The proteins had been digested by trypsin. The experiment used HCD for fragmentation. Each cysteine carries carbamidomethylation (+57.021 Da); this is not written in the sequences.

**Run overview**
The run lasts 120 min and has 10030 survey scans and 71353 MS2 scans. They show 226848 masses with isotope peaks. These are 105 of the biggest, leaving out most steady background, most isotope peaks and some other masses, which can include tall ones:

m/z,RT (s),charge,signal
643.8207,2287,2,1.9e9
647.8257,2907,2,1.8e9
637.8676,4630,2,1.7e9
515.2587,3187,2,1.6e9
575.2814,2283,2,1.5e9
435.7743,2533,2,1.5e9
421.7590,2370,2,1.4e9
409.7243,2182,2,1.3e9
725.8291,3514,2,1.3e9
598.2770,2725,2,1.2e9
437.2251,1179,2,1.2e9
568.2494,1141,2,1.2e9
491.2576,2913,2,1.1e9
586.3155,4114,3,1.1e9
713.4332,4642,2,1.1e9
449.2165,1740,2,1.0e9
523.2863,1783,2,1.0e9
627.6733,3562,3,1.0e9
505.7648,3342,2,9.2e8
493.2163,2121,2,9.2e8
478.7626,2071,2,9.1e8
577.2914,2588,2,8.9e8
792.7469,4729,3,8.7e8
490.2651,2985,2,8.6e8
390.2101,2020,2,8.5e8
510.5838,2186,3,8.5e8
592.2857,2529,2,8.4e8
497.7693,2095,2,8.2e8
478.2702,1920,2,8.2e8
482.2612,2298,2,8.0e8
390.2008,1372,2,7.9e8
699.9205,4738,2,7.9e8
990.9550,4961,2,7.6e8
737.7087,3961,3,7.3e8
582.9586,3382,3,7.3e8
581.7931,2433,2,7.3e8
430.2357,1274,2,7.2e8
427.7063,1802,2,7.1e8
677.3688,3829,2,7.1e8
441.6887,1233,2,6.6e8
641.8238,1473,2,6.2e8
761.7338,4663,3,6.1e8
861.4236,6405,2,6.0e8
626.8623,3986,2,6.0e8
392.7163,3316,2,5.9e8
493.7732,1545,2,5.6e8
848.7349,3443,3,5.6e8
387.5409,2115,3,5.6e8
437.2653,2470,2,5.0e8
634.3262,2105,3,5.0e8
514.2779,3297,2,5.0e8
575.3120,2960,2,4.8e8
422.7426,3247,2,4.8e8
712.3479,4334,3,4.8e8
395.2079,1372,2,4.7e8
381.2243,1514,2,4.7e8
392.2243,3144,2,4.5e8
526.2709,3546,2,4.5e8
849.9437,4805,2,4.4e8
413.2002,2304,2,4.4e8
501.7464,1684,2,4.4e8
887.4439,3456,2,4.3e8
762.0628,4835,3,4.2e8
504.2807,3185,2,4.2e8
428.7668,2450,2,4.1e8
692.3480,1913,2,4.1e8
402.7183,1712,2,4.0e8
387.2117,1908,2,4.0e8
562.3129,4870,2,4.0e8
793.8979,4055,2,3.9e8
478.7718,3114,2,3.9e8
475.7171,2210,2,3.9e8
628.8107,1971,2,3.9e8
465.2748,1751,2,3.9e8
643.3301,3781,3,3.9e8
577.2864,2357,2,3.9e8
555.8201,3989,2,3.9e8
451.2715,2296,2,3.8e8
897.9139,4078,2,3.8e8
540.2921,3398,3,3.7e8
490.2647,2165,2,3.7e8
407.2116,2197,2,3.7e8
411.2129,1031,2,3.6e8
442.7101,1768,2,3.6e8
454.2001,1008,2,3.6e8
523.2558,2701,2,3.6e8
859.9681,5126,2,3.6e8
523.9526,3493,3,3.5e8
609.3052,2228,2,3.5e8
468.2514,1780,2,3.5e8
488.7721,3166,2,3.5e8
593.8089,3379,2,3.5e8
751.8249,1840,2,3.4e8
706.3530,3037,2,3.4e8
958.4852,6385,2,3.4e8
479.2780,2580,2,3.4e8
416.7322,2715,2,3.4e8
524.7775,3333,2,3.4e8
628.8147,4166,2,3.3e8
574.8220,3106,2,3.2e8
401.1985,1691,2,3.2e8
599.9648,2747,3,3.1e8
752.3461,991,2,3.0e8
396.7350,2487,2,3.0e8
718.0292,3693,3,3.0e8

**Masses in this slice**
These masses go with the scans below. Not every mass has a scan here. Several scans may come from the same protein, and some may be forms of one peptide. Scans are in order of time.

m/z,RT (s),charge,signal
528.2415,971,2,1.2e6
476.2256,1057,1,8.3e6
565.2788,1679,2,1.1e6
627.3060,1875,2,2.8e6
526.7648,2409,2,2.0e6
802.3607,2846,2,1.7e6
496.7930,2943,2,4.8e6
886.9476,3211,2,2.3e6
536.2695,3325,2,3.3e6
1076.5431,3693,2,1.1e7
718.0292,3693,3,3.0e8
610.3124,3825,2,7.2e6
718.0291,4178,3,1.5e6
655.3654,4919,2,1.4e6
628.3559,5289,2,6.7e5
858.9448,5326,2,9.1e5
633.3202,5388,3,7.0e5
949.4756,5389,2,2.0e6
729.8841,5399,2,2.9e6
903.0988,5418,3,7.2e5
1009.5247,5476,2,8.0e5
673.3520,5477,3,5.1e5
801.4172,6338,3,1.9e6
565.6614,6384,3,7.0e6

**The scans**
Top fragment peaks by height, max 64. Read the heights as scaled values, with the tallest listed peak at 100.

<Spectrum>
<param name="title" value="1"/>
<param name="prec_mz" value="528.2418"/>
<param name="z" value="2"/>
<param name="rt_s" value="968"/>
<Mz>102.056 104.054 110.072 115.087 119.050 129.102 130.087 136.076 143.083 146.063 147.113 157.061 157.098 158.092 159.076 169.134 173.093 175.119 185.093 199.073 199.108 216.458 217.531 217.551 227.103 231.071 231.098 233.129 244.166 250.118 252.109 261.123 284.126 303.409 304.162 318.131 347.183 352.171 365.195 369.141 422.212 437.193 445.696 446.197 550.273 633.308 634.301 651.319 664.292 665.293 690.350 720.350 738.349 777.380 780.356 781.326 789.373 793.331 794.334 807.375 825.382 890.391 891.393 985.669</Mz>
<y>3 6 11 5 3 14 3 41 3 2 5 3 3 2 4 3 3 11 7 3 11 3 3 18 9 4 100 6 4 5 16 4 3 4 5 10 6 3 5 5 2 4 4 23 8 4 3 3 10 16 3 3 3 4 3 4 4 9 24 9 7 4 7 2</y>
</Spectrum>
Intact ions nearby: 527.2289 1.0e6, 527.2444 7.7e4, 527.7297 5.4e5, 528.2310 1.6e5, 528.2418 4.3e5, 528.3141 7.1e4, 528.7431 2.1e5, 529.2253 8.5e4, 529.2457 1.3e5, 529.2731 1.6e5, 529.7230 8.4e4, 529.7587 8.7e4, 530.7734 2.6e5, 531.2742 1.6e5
Ion assignments: 110.07 immonium H; 231.10 y2; 252.11 b2; 318.13 y3; 347.18 b3-H2O; 365.20 b3; 422.21 b4; 550.27 b5; 633.31 b6-H2O; 634.30 b6-NH3; 651.32 b6; 720.35 b7-H2O; 738.35 b7; 807.38 b8-H2O; 825.38 b8
Suggested sequence: HNIGQTSSPD (firm)

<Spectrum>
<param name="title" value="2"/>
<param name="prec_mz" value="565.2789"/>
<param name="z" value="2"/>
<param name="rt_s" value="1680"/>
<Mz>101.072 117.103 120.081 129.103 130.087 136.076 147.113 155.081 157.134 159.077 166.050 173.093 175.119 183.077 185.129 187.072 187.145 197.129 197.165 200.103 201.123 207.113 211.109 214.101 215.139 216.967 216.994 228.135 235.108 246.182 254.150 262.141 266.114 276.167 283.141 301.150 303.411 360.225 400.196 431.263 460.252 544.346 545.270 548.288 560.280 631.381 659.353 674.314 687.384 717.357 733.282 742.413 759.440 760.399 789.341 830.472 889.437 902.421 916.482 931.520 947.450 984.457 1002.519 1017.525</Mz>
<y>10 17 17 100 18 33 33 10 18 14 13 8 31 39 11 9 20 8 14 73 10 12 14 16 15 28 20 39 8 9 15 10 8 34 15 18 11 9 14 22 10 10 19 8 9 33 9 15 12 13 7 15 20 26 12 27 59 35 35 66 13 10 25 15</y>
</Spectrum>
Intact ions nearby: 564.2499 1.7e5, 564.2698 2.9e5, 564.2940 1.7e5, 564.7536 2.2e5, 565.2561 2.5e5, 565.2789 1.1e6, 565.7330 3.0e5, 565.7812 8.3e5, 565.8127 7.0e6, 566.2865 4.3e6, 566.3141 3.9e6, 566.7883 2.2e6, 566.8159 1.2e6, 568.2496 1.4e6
Ion assignments: 101.07 immonium Q; 175.12 y1; 211.11 b2-NH3; 228.14 b2; 276.17 y2; 545.27 y5; 674.31 y6; 789.34 y7; 902.42 y8
Suggested sequence: VQIDEPGDTR (good)

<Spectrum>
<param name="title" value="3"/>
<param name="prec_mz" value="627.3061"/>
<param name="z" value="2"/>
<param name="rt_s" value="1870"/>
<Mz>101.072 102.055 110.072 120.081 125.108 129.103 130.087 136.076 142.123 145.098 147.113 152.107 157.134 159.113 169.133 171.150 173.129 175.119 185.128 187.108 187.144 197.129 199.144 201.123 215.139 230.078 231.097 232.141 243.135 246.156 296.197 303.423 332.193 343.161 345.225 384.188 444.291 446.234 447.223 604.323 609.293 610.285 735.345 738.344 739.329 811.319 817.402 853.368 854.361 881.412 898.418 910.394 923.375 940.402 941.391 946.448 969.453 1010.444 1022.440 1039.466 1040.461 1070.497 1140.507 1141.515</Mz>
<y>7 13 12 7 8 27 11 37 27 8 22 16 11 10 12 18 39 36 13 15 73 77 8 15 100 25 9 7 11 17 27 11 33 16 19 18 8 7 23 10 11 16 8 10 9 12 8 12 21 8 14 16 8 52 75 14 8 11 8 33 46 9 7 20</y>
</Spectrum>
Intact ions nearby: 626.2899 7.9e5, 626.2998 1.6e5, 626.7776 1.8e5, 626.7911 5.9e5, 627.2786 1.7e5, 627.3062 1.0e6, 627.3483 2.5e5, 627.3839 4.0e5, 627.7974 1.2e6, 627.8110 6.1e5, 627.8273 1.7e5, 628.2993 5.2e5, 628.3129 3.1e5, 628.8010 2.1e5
Ion assignments: 101.07 immonium Q; 102.06 immonium E; 129.10 y1-H2O; 130.09 y1-NH3; 136.08 immonium Y; 147.11 y1; 159.11 int VS-CO; 173.13 int TV-CO; 187.11 int VS; 187.14 a2; 197.13 b2-H2O; 201.12 int TV; 215.14 b2; 296.20 b3-H2O; 332.19 y3; 446.23 y4; 609.29 y5; 738.34 y6; 853.37 y7; 923.38 y8-NH3; 940.40 y8; 1022.44 y9-NH3; 1039.47 y9; 1140.51 y10
Suggested sequence: LTVSDEYNGQK (firm)

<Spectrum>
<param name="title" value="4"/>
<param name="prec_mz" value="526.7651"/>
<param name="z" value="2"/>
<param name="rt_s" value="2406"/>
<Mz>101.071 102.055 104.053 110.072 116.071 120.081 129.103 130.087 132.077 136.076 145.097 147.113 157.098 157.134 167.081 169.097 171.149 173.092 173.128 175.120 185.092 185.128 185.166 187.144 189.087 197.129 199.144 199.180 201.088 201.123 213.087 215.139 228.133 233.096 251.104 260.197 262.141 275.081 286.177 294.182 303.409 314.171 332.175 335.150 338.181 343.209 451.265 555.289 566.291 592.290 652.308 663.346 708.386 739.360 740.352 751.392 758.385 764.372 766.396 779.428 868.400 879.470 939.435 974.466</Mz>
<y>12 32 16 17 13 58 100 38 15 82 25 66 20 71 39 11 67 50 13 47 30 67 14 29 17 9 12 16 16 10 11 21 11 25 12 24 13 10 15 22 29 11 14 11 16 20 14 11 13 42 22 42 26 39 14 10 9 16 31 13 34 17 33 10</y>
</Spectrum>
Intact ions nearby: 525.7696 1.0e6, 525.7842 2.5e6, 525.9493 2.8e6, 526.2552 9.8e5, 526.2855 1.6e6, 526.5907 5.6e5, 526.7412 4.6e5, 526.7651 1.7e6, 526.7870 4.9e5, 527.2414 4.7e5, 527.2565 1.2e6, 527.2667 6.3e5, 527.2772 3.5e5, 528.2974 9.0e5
Ion assignments: 102.06 immonium E; 120.08 immonium F; 157.13 a2; 175.12 y1; 185.13 b2; 286.18 a3; 314.17 b3; 335.15 y2; 592.29 y5; 739.36 y6; 868.40 y7; 939.44 y8
Suggested sequence: IAEFGTVCR (firm)

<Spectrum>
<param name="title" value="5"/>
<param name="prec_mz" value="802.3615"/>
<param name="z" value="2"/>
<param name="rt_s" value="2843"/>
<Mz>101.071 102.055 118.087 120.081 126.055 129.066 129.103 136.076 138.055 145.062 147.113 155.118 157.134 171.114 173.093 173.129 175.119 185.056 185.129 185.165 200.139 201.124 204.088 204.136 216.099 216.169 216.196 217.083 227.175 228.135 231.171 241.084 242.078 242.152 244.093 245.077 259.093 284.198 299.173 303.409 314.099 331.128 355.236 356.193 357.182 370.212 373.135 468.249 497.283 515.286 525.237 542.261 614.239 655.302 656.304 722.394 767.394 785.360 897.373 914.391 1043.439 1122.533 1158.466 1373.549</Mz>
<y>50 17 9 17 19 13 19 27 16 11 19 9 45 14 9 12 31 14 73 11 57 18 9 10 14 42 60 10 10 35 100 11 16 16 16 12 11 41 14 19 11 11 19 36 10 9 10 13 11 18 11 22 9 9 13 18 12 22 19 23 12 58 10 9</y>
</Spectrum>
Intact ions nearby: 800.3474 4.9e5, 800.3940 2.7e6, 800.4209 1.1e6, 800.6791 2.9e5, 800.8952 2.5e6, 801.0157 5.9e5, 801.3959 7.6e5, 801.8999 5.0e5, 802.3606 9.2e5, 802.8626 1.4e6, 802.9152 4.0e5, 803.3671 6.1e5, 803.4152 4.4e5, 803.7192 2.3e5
Ion assignments: 101.07 immonium Q; 102.06 immonium E; 118.09 y1; 200.14 a2; 216.10 int SGA; 228.14 b2; 231.17 y2; 242.15 int GAI; 284.20 y3-H2O; 299.17 int LQG; 331.13 int DSGA; 356.19 b3; 373.14 int ENE; 525.24 b5-NH3; 542.26 b5; 656.30 b6; 785.36 b7; 897.37 b8-NH3; 914.39 b8; 1043.44 b9; 1158.47 b10; 1373.55 b13
Suggested sequence: NLQGENEEEDSGAIV (firm)

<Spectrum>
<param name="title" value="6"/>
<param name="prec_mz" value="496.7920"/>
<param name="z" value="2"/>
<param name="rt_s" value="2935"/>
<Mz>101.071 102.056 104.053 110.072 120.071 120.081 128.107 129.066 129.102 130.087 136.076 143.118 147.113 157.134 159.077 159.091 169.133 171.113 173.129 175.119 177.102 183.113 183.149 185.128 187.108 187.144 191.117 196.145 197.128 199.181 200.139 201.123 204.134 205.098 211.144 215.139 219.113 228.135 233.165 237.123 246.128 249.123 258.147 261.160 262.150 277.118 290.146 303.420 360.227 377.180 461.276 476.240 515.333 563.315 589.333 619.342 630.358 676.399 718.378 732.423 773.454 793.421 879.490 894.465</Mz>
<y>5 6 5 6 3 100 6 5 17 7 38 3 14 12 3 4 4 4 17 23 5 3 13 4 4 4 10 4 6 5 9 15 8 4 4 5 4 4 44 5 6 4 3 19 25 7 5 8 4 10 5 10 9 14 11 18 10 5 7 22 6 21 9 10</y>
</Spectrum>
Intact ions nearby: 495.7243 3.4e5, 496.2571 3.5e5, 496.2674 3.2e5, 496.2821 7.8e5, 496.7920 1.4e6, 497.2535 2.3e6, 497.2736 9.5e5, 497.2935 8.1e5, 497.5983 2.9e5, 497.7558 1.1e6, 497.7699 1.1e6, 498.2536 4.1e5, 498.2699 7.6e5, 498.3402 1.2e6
Ion assignments: 120.08 immonium F; 129.10 y1-H2O; 130.09 y1-NH3; 147.11 y1; 187.11 y2-NH3; 204.13 y2; 233.17 a2; 258.15 int TGV; 261.16 b2; 360.23 y4; 461.28 y5; 619.34 y7; 732.42 y8; 879.49 y9
Suggested sequence: IFLGTTGVGK (firm)

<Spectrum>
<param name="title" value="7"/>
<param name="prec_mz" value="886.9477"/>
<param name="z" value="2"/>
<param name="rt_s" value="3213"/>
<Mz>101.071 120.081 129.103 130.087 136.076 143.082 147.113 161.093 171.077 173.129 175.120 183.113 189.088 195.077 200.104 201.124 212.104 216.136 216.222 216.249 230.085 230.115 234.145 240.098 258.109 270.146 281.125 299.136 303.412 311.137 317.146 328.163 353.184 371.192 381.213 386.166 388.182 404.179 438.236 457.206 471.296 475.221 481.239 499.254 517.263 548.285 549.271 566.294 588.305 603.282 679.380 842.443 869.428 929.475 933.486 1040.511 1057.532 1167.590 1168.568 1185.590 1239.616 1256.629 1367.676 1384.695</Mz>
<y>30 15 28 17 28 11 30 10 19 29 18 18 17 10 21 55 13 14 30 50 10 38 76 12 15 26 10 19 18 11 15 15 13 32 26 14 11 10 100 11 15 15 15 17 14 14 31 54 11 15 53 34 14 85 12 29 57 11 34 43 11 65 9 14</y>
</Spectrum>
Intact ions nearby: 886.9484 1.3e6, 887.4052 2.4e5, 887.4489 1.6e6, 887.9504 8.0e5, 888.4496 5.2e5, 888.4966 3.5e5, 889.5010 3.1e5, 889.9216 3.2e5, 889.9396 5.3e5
Ion assignments: 101.07 immonium Q; 120.08 immonium F; 129.10 y1-H2O; 130.09 y1-NH3; 136.08 immonium Y; 147.11 y1; 161.09 int ST-CO; 171.08 int ST-H2O; 173.13 a2; 183.11 b2-H2O; 189.09 int ST; 200.10 int QA; 201.12 b2; 212.10 int TQ-H2O; 216.14 y2-H2O; 230.12 int TQ; 234.15 y2; 270.15 b3-H2O; 299.14 int STQ-H2O; 317.15 int STQ; 328.16 int QAQ; 371.19 b4-H2O; 381.21 y3; 388.18 int STQA; 404.18 int SSTQ; 438.24 y4; 499.25 b5-H2O; 517.26 b5; 548.29 y5-H2O; 549.27 y5-NH3; 566.29 y5; 588.31 b6; 679.38 y6; 842.44 y7; 929.48 y8; 1040.51 y9-NH3; 1057.53 y9; 1167.59 y10-H2O; 1168.57 y10-NH3; 1185.59 y10; 1256.63 y11; 1384.70 y12
Suggested sequence: LSSTQAQQSYLQGFSK (firm)

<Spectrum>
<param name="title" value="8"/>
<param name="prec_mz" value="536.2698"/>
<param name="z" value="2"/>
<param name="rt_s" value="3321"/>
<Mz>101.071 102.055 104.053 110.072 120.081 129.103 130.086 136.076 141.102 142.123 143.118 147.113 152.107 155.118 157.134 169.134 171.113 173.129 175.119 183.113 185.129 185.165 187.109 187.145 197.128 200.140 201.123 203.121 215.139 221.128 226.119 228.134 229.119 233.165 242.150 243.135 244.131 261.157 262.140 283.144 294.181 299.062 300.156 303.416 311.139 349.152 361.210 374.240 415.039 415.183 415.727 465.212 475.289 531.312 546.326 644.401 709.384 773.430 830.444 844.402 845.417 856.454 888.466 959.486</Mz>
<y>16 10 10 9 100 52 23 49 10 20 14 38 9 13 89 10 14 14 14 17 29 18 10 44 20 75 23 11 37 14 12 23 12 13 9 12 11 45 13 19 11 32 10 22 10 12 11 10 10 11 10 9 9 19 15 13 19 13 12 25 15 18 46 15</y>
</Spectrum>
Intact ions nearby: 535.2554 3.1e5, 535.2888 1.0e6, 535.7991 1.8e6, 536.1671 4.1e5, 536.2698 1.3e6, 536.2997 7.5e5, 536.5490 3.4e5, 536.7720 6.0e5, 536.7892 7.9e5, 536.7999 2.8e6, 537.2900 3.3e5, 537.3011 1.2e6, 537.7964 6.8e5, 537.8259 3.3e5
Ion assignments: 101.07 immonium Q; 104.05 immonium M; 120.08 immonium F; 129.10 y1-H2O; 130.09 y1-NH3; 136.08 immonium Y; 147.11 y1; 200.14 a2; 228.13 b2; 294.18 y2; 349.15 int GYQ; 844.40 y7
Suggested sequence: NLGYQMAFK (good)

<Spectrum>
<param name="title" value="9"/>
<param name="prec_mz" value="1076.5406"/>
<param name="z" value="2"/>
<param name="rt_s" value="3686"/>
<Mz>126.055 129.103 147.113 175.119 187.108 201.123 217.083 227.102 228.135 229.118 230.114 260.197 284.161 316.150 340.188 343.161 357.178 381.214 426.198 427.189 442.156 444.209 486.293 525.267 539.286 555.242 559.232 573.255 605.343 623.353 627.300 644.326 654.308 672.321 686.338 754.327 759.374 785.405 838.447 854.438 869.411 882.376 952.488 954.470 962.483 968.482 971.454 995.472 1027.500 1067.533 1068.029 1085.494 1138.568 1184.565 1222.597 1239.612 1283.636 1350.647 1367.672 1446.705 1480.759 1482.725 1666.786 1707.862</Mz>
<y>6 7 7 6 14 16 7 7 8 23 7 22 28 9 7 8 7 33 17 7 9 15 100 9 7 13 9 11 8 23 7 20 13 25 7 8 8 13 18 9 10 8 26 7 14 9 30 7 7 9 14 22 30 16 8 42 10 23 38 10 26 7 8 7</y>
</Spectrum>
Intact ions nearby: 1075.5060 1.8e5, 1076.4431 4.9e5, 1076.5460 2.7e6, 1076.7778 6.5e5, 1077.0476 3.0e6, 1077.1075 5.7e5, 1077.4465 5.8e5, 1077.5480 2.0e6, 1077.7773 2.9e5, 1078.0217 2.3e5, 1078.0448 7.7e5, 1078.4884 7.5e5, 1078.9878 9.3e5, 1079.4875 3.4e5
Ion assignments: 129.10 y1-H2O; 147.11 y1; 201.12 a2; 217.08 int ES; 227.10 int PE; 228.14 int GGL; 229.12 b2; 230.11 int QT; 260.20 y2; 316.15 b3; 340.19 int PEL; 357.18 int EGGL; 486.29 y4; 559.23 b6; 605.34 y5-H2O; 623.35 y5; 644.33 a7; 654.31 b7-H2O; 672.32 b7; 785.41 b8; 838.45 y7; 854.44 y15^2; 952.49 y8; 962.48 y17^2; 1067.53 parent-H2O^2; 1068.03 parent-NH3^2; 1138.57 y9; 1222.60 y10-NH3; 1239.61 y10; 1350.65 y11-NH3; 1367.67 y11; 1480.76 y12; 1666.79 b15
Suggested sequence: VESEGGLIQTWNSQHPELK (firm)
Further peaks fit a co-eluting peptide: VPSGTTYYVVNPDNNENLR/2 at m/z 1076.52, with 175.12 y1; 284.16 b3; 759.37 y6; 869.41 b8; 971.45 y8; 1085.49 y9; 1184.57 y10; 1283.64 y11; 1446.71 y12

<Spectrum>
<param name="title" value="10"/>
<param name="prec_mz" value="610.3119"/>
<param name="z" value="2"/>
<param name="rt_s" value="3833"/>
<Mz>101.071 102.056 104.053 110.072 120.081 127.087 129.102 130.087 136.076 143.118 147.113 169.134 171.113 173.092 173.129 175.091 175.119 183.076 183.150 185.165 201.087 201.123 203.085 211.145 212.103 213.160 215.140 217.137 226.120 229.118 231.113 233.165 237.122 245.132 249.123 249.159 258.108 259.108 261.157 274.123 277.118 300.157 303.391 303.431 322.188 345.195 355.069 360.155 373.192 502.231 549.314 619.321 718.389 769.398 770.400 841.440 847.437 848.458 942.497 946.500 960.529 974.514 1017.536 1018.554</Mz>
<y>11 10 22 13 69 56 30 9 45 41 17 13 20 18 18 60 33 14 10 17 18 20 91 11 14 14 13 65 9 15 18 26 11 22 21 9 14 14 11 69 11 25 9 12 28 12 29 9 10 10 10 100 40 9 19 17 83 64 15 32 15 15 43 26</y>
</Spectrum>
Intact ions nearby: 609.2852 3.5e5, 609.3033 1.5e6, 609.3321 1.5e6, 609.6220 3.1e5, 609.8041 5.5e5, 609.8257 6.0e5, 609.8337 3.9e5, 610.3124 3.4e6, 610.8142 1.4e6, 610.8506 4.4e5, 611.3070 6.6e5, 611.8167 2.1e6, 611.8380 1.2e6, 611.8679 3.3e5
Ion assignments: -
Suggested sequence: not identified

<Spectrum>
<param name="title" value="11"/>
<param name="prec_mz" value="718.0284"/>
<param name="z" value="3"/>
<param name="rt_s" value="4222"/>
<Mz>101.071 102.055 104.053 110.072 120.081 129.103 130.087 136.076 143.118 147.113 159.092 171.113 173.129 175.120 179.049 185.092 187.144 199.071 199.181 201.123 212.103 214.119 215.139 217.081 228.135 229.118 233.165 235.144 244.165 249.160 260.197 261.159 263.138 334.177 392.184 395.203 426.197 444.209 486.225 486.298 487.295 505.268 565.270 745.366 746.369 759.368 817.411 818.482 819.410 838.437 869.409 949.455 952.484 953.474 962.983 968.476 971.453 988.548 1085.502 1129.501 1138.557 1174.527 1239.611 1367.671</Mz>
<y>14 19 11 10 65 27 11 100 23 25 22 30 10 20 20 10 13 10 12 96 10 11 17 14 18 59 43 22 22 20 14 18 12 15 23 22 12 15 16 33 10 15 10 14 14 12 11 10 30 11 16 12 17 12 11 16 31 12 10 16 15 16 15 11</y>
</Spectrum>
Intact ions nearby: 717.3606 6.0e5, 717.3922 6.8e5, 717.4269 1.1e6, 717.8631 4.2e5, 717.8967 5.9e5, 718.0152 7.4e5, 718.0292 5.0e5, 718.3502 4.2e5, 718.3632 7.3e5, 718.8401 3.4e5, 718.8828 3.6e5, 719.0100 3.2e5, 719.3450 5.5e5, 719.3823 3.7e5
The same neutral mass as scan 9, in a different charge state, but 9 min later. The peaks in common include scan 9's b2, y1, y2, y7, y8, y9, y10 and y11.
Ion assignments: 101.07 immonium Q; 102.06 immonium E; 110.07 immonium H; 129.10 y1-H2O; 130.09 y1-NH3; 147.11 y1; 159.09 immonium W; 201.12 a2; 228.14 int GGL; 229.12 b2; 260.20 y2; 838.44 y7; 952.48 y8; 953.47 y17-H2O^2; 1138.56 y9; 1239.61 y10; 1367.67 y11
Suggested sequence: VESEGGLIQTWNSQHPELK (firm)

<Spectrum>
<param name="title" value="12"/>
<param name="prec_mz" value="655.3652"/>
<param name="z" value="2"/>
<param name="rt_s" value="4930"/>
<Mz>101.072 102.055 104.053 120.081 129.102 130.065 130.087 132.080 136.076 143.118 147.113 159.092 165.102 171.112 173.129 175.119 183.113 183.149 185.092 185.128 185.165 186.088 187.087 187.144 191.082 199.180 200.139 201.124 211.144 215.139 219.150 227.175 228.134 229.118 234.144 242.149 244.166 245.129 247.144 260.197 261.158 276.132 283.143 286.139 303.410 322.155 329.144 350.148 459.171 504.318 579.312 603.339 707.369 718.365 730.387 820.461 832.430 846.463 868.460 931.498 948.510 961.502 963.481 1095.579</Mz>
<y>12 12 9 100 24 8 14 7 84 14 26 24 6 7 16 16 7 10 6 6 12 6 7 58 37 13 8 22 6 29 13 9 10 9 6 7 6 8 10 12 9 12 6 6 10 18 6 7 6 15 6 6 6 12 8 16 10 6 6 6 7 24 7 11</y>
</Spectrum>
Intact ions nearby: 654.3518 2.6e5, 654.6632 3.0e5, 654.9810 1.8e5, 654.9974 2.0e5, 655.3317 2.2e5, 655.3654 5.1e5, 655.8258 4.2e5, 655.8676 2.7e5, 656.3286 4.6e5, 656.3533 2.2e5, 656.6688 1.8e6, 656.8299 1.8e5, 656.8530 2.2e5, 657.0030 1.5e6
Ion assignments: 101.07 immonium Q; 104.05 immonium M; 120.08 immonium F; 129.10 y1-H2O; 130.09 y1-NH3; 147.11 y1; 187.14 a2; 215.14 b2; 234.14 y2; 579.31 y5; 603.34 b5; 707.37 y6; 820.46 y7; 931.50 y8-NH3; 948.51 y8; 963.48 b8; 1095.58 y9
Suggested sequence: TLFQLQTMLSK (firm)

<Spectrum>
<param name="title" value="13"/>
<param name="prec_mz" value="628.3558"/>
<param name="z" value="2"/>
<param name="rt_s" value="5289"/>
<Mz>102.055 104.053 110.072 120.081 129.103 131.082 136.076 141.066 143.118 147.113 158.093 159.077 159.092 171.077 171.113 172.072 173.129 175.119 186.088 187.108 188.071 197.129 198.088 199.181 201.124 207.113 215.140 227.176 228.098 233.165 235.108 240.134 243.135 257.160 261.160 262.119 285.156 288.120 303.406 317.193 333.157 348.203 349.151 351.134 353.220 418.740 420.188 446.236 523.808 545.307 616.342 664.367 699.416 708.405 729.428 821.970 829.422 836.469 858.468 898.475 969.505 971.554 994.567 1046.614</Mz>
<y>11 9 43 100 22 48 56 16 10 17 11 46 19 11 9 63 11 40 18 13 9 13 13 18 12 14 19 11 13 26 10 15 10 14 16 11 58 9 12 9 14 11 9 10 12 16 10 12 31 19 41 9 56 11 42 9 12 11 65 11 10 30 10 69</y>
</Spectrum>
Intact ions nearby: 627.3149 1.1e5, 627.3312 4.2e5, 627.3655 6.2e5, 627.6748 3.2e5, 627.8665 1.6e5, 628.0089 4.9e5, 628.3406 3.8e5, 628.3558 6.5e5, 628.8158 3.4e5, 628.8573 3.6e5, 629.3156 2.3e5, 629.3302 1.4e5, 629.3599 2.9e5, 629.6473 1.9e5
Ion assignments: 102.06 immonium E; 158.09 y1-NH3; 172.07 b2; 175.12 y1; 257.16 a3; 285.16 b3; 317.19 y3; 446.24 y4; 545.31 y5; 616.34 y6; 729.43 y7; 858.47 y8; 971.55 y9
Suggested sequence: GNLLELAVEAAR (firm)

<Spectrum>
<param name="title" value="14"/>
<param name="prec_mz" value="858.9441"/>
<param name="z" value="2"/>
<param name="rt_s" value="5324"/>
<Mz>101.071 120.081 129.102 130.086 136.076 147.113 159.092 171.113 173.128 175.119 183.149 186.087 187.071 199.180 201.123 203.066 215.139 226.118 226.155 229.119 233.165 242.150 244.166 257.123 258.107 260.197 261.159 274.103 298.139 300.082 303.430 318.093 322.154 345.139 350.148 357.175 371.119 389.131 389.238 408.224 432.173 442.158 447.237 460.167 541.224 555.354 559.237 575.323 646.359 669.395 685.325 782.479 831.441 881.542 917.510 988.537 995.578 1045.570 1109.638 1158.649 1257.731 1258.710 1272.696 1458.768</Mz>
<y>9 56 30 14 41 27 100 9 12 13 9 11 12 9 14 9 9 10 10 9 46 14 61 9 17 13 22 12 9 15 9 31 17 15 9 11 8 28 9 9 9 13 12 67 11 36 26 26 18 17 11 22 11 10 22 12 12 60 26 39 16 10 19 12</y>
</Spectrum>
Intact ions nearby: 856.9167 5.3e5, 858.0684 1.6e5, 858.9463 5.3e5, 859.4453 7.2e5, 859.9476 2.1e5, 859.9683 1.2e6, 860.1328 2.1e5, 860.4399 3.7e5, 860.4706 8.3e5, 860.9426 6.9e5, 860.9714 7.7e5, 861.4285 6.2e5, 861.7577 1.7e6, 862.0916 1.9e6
Ion assignments: 129.10 y1-H2O; 130.09 y1-NH3; 147.11 y1; 159.09 immonium W; 171.11 int AV; 187.07 int DA; 203.07 b2; 242.15 int AAV; 258.11 int DAA; 260.20 y2; 274.10 int SDA; 300.08 b3-H2O; 318.09 b3; 345.14 int SDAA; 357.18 int DAAV; 371.12 b4-H2O; 389.13 b4; 389.24 y3; 432.17 a5; 442.16 b5-H2O; 460.17 b5; 541.22 b6-H2O; 559.24 b6; 575.32 y4; 646.36 y5; 917.51 y8; 988.54 y9; 1045.57 y10; 1158.65 y11; 1257.73 y12
Suggested sequence: DSDAAVLGASALAWELK (firm)

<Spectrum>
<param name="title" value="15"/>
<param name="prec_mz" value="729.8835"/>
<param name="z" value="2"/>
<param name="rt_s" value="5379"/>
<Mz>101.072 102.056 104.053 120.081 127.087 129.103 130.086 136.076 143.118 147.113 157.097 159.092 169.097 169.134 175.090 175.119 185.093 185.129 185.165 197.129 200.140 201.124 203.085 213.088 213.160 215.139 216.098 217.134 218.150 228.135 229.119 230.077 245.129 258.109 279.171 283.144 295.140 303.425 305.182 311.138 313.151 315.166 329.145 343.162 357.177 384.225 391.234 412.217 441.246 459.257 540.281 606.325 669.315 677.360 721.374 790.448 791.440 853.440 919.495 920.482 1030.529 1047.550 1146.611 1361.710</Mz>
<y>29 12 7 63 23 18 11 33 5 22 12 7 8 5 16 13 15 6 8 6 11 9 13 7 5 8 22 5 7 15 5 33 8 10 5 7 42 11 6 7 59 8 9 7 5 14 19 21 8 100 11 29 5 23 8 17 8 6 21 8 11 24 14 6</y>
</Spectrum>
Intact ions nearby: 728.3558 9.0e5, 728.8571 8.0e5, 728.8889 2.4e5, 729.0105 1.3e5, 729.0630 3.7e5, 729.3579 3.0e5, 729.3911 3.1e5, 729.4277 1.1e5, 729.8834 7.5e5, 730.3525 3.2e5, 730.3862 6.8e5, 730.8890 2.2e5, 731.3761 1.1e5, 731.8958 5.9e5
Ion assignments: 101.07 immonium Q; 102.06 immonium E; 120.08 immonium F; 129.10 y1-H2O; 130.09 y1-NH3; 147.11 y1; 157.10 a2; 185.09 b2; 185.13 int LA; 200.14 y2-H2O; 201.12 y2-NH3; 216.10 int SQ; 217.13 int FP-CO; 218.15 y2; 228.14 int QV; 245.13 int FP; 258.11 int QE; 295.14 b3-H2O; 305.18 y3; 313.15 b3; 315.17 int SQV; 357.18 int VQE; 384.23 a4; 412.22 b4; 441.25 y5-H2O; 459.26 y5; 540.28 b5; 606.33 y6; 669.32 b6; 677.36 y7; 721.37 parent-NH3^2; 790.45 y8; 853.44 b8; 919.50 y9; 1030.53 y10-NH3; 1047.55 y10; 1146.61 y11; 1361.71 y13
Suggested sequence: PSQVQELAFPGSAK (firm)

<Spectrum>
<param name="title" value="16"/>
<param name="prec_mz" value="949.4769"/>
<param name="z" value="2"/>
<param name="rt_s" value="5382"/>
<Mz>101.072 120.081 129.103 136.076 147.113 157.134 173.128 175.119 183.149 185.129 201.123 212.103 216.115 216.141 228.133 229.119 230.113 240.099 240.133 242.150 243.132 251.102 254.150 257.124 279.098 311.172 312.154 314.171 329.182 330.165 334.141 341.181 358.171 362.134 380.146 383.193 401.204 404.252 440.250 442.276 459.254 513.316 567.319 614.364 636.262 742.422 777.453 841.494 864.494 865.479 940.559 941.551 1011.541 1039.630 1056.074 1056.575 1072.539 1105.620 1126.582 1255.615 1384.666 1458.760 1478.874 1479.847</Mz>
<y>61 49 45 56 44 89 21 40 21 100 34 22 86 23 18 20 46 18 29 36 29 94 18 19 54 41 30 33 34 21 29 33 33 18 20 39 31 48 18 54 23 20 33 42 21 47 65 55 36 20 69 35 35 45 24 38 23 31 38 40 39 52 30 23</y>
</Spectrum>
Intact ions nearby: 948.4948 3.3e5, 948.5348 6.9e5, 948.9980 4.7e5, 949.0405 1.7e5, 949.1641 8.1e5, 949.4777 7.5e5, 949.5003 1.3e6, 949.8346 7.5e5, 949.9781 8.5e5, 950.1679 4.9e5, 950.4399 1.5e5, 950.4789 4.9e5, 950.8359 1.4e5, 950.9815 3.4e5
Ion assignments: 120.08 immonium F; 129.10 y1-H2O; 136.08 immonium Y; 147.11 y1; 157.13 a2; 185.13 b2; 312.15 int LES-H2O; 314.17 b3; 330.17 int LES; 383.19 b4-H2O; 401.20 b4; 404.25 y4; 567.32 y5; 777.45 y7; 1126.58 y10; 1255.62 y11; 1384.67 y12
Suggested sequence: ALESLEEDFSPLYGSLK (firm)

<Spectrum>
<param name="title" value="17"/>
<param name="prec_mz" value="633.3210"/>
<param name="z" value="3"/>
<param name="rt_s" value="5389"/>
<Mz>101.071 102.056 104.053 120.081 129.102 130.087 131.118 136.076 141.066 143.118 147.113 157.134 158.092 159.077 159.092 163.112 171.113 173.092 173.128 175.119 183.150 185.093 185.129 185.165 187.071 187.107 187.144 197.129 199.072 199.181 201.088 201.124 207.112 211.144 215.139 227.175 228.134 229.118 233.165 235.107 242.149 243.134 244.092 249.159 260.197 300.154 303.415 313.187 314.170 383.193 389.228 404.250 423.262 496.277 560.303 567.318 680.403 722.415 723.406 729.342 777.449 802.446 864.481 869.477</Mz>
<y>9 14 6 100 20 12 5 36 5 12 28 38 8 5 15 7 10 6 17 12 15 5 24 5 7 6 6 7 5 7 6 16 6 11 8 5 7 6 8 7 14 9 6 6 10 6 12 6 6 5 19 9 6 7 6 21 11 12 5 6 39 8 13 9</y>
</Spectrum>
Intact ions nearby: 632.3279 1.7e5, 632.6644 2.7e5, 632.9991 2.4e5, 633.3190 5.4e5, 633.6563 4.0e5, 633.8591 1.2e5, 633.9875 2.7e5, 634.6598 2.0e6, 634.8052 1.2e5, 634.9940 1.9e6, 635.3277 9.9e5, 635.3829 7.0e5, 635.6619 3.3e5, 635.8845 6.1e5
The same neutral mass as scan 16, in a different charge state and at about the same time. The peaks in common include scan 16's b2, b3, y1, y4, y5 and y7.
Ion assignments: 102.06 immonium E; 120.08 immonium F; 129.10 y1-H2O; 130.09 y1-NH3; 136.08 immonium Y; 147.11 y1; 157.13 a2; 173.13 int SL-CO; 183.15 int PL-CO; 185.09 int SP; 185.13 b2; 201.12 int SL; 207.11 int FS-CO; 211.14 int PL; 215.14 int LE-CO; 235.11 int FS; 243.13 int LE; 260.20 y2; 314.17 b3; 383.19 b4-H2O; 389.23 y7^2; 404.25 y4; 496.28 b5-H2O; 567.32 y5; 680.40 y6; 777.45 y7; 864.48 y8
Suggested sequence: ALESLEEDFSPLYGSLK (firm)

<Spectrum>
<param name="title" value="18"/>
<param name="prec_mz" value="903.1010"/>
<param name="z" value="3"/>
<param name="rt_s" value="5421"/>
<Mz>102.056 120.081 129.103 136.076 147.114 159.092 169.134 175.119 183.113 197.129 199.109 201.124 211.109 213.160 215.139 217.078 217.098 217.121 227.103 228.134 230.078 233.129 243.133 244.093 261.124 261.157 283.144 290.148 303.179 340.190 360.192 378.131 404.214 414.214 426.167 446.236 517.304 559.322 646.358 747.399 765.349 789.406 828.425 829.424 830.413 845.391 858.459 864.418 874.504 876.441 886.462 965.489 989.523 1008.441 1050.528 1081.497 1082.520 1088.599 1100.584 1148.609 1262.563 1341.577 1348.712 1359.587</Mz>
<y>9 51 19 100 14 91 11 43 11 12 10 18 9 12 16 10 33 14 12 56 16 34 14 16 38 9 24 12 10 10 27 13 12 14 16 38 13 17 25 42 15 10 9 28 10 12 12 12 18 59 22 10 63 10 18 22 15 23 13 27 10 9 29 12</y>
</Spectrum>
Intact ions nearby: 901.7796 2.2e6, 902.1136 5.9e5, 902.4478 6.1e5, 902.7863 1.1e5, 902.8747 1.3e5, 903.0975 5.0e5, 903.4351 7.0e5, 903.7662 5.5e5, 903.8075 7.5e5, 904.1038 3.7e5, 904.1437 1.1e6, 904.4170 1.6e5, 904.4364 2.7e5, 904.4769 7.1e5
Ion assignments: 102.06 immonium E; 120.08 immonium F; 136.08 immonium Y; 175.12 y1; 183.11 int SI-H2O; 199.11 int TP; 201.12 int SI; 213.16 int VI; 215.14 int EL-CO; 227.10 int PE; 228.13 int LN; 233.13 int PY-CO; 243.13 int EL; 244.09 int NE; 261.12 int PY; 283.14 a2; 290.15 y2; 340.19 int PEL; 360.19 int PYV; 426.17 b3; 446.24 y4; 559.32 y5; 646.36 y6; 747.40 y7; 765.35 b6; 876.44 y8; 989.52 y9; 1008.44 b8; 1088.60 y10; 1341.58 b11-H2O; 1348.71 y12; 1359.59 b11
Suggested sequence: YFDPELNESYTPYVIETSIGVDR (firm)

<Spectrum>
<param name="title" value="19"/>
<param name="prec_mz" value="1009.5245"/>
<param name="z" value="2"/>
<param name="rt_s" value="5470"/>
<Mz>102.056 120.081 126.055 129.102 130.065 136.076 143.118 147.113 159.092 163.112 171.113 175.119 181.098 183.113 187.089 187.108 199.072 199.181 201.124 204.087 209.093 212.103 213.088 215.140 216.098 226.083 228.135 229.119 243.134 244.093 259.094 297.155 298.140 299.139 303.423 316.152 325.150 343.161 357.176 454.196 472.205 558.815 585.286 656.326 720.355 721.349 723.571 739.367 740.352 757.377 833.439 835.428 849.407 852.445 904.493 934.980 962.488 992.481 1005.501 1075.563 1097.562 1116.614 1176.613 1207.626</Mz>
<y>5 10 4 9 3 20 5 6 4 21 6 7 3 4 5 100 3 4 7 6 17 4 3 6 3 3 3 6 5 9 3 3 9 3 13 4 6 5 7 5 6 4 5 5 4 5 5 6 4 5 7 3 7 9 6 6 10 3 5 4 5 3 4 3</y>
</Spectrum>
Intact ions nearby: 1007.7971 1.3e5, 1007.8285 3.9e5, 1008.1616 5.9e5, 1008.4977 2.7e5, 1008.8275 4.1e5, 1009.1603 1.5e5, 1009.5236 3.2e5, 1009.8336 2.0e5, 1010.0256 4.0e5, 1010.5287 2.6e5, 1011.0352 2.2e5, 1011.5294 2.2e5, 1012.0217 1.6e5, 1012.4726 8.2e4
Ion assignments: 102.06 a1; 136.08 immonium Y; 143.12 int GI-CO; 171.11 int GI; 187.11 y2; 201.12 a2; 215.14 int TI; 216.10 int NE-CO; 226.08 int NE-H2O; 229.12 b2; 243.13 int EL; 244.09 int NE; 259.09 int EE; 298.14 y3-H2O; 316.15 y3; 325.15 b3-H2O; 343.16 b3; 357.18 int NEL; 454.20 b4-H2O; 472.21 b4; 585.29 b5; 656.33 b6; 739.37 b7-H2O; 740.35 b7-NH3; 757.38 b7; 852.45 b8-H2O
Suggested sequence: EVNELATILKEEYGIEPA (good)

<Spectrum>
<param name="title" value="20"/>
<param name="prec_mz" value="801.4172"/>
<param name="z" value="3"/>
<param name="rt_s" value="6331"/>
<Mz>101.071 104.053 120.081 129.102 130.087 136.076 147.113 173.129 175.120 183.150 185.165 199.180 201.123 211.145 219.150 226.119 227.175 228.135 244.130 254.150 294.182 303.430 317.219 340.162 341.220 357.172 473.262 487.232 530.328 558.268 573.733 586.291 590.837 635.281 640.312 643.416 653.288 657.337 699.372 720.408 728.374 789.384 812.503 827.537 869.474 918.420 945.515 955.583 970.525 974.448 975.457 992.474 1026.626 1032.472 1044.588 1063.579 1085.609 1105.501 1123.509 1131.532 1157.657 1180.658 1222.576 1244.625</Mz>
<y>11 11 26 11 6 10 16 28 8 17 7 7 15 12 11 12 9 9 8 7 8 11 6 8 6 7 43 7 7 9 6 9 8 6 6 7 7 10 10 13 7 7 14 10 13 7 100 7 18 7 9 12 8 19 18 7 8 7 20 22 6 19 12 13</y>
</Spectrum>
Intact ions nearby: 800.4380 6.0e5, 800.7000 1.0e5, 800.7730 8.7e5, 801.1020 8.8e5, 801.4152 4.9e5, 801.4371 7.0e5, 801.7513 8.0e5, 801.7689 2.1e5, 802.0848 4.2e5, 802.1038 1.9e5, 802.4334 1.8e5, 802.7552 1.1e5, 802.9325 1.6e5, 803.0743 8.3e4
Ion assignments: 104.05 immonium M; 120.08 immonium F; 129.10 y1-H2O; 130.09 y1-NH3; 136.08 immonium Y; 147.11 y1; 294.18 y2; 586.29 y4; 590.84 y10^2; 635.28 b6-H2O; 653.29 b6; 699.37 y5; 869.47 y7; 970.53 y8; 974.45 b9-H2O; 992.47 b9; 1105.50 b10-H2O; 1123.51 b10; 1180.66 y10; 1222.58 b11
Suggested sequence: EGVETHPEIMVPLTGILYEFK (firm)
Further peaks fit a co-eluting peptide: VFDGELQEGGVLIVPQNFAVAAK/3 at m/z 801.10, with 720.41 y7; 789.38 b7; 918.42 b8; 945.52 y9; 1044.59 y10; 1131.53 b11

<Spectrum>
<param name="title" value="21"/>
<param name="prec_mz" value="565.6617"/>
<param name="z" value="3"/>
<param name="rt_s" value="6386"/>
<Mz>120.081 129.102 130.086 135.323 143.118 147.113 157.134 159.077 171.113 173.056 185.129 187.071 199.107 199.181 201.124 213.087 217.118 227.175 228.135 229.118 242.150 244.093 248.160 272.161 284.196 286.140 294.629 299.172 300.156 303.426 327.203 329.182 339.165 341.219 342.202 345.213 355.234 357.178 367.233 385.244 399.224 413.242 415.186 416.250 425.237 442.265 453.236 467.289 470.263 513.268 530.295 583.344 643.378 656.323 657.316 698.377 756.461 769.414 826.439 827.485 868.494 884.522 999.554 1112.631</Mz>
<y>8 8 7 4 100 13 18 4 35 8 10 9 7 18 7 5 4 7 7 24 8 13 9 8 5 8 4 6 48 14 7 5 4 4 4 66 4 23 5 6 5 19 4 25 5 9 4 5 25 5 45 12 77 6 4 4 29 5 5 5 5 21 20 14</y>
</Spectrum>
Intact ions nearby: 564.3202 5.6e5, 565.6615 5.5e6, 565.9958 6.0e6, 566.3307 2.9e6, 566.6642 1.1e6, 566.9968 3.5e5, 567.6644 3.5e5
Ion assignments: 129.10 y1-H2O; 130.09 y1-NH3; 147.11 y1; 201.12 y2-NH3; 284.20 int VIA; 300.16 int IAD; 329.18 a3; 339.17 b3-H2O; 355.23 int LLQ; 357.18 b3; 399.22 int VIAD; 413.24 int IADI; 442.27 a4; 453.24 b4-NH3; 470.26 b4; 513.27 y5-NH3; 530.30 y5; 643.38 y6; 656.32 b6; 756.46 y7; 769.41 b7; 868.49 b8
Suggested sequence: NE(me)VIADIVALLQSPAK (tentative)

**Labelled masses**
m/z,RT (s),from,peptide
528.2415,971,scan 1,HNIGQTSSPD
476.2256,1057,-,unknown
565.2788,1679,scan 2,VQIDEPGDTR
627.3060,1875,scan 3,LTVSDEYNGQK
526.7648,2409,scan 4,IAEFGTVCR
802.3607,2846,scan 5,NLQGENEEEDSGAIV
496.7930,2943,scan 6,IFLGTTGVGK
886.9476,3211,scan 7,LSSTQAQQSYLQGFSK
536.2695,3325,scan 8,NLGYQMAFK
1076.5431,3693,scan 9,VESEGGLIQTWNSQHPELK
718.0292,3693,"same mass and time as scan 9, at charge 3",VESEGGLIQTWNSQHPELK
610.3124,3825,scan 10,unknown
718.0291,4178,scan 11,VESEGGLIQTWNSQHPELK
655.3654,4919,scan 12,TLFQLQTMLSK
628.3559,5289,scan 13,GNLLELAVEAAR
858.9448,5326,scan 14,DSDAAVLGASALAWELK
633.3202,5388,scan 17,ALESLEEDFSPLYGSLK
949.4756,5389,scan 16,ALESLEEDFSPLYGSLK
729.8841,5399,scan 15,PSQVQELAFPGSAK
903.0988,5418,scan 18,YFDPELNESYTPYVIETSIGVDR
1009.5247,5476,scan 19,EVNELATILKEEYGIEPA
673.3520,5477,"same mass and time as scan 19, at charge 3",EVNELATILKEEYGIEPA
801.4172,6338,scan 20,EGVETHPEIMVPLTGILYEFK
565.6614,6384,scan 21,NE(me)VIADIVALLQSPAK (only a guess)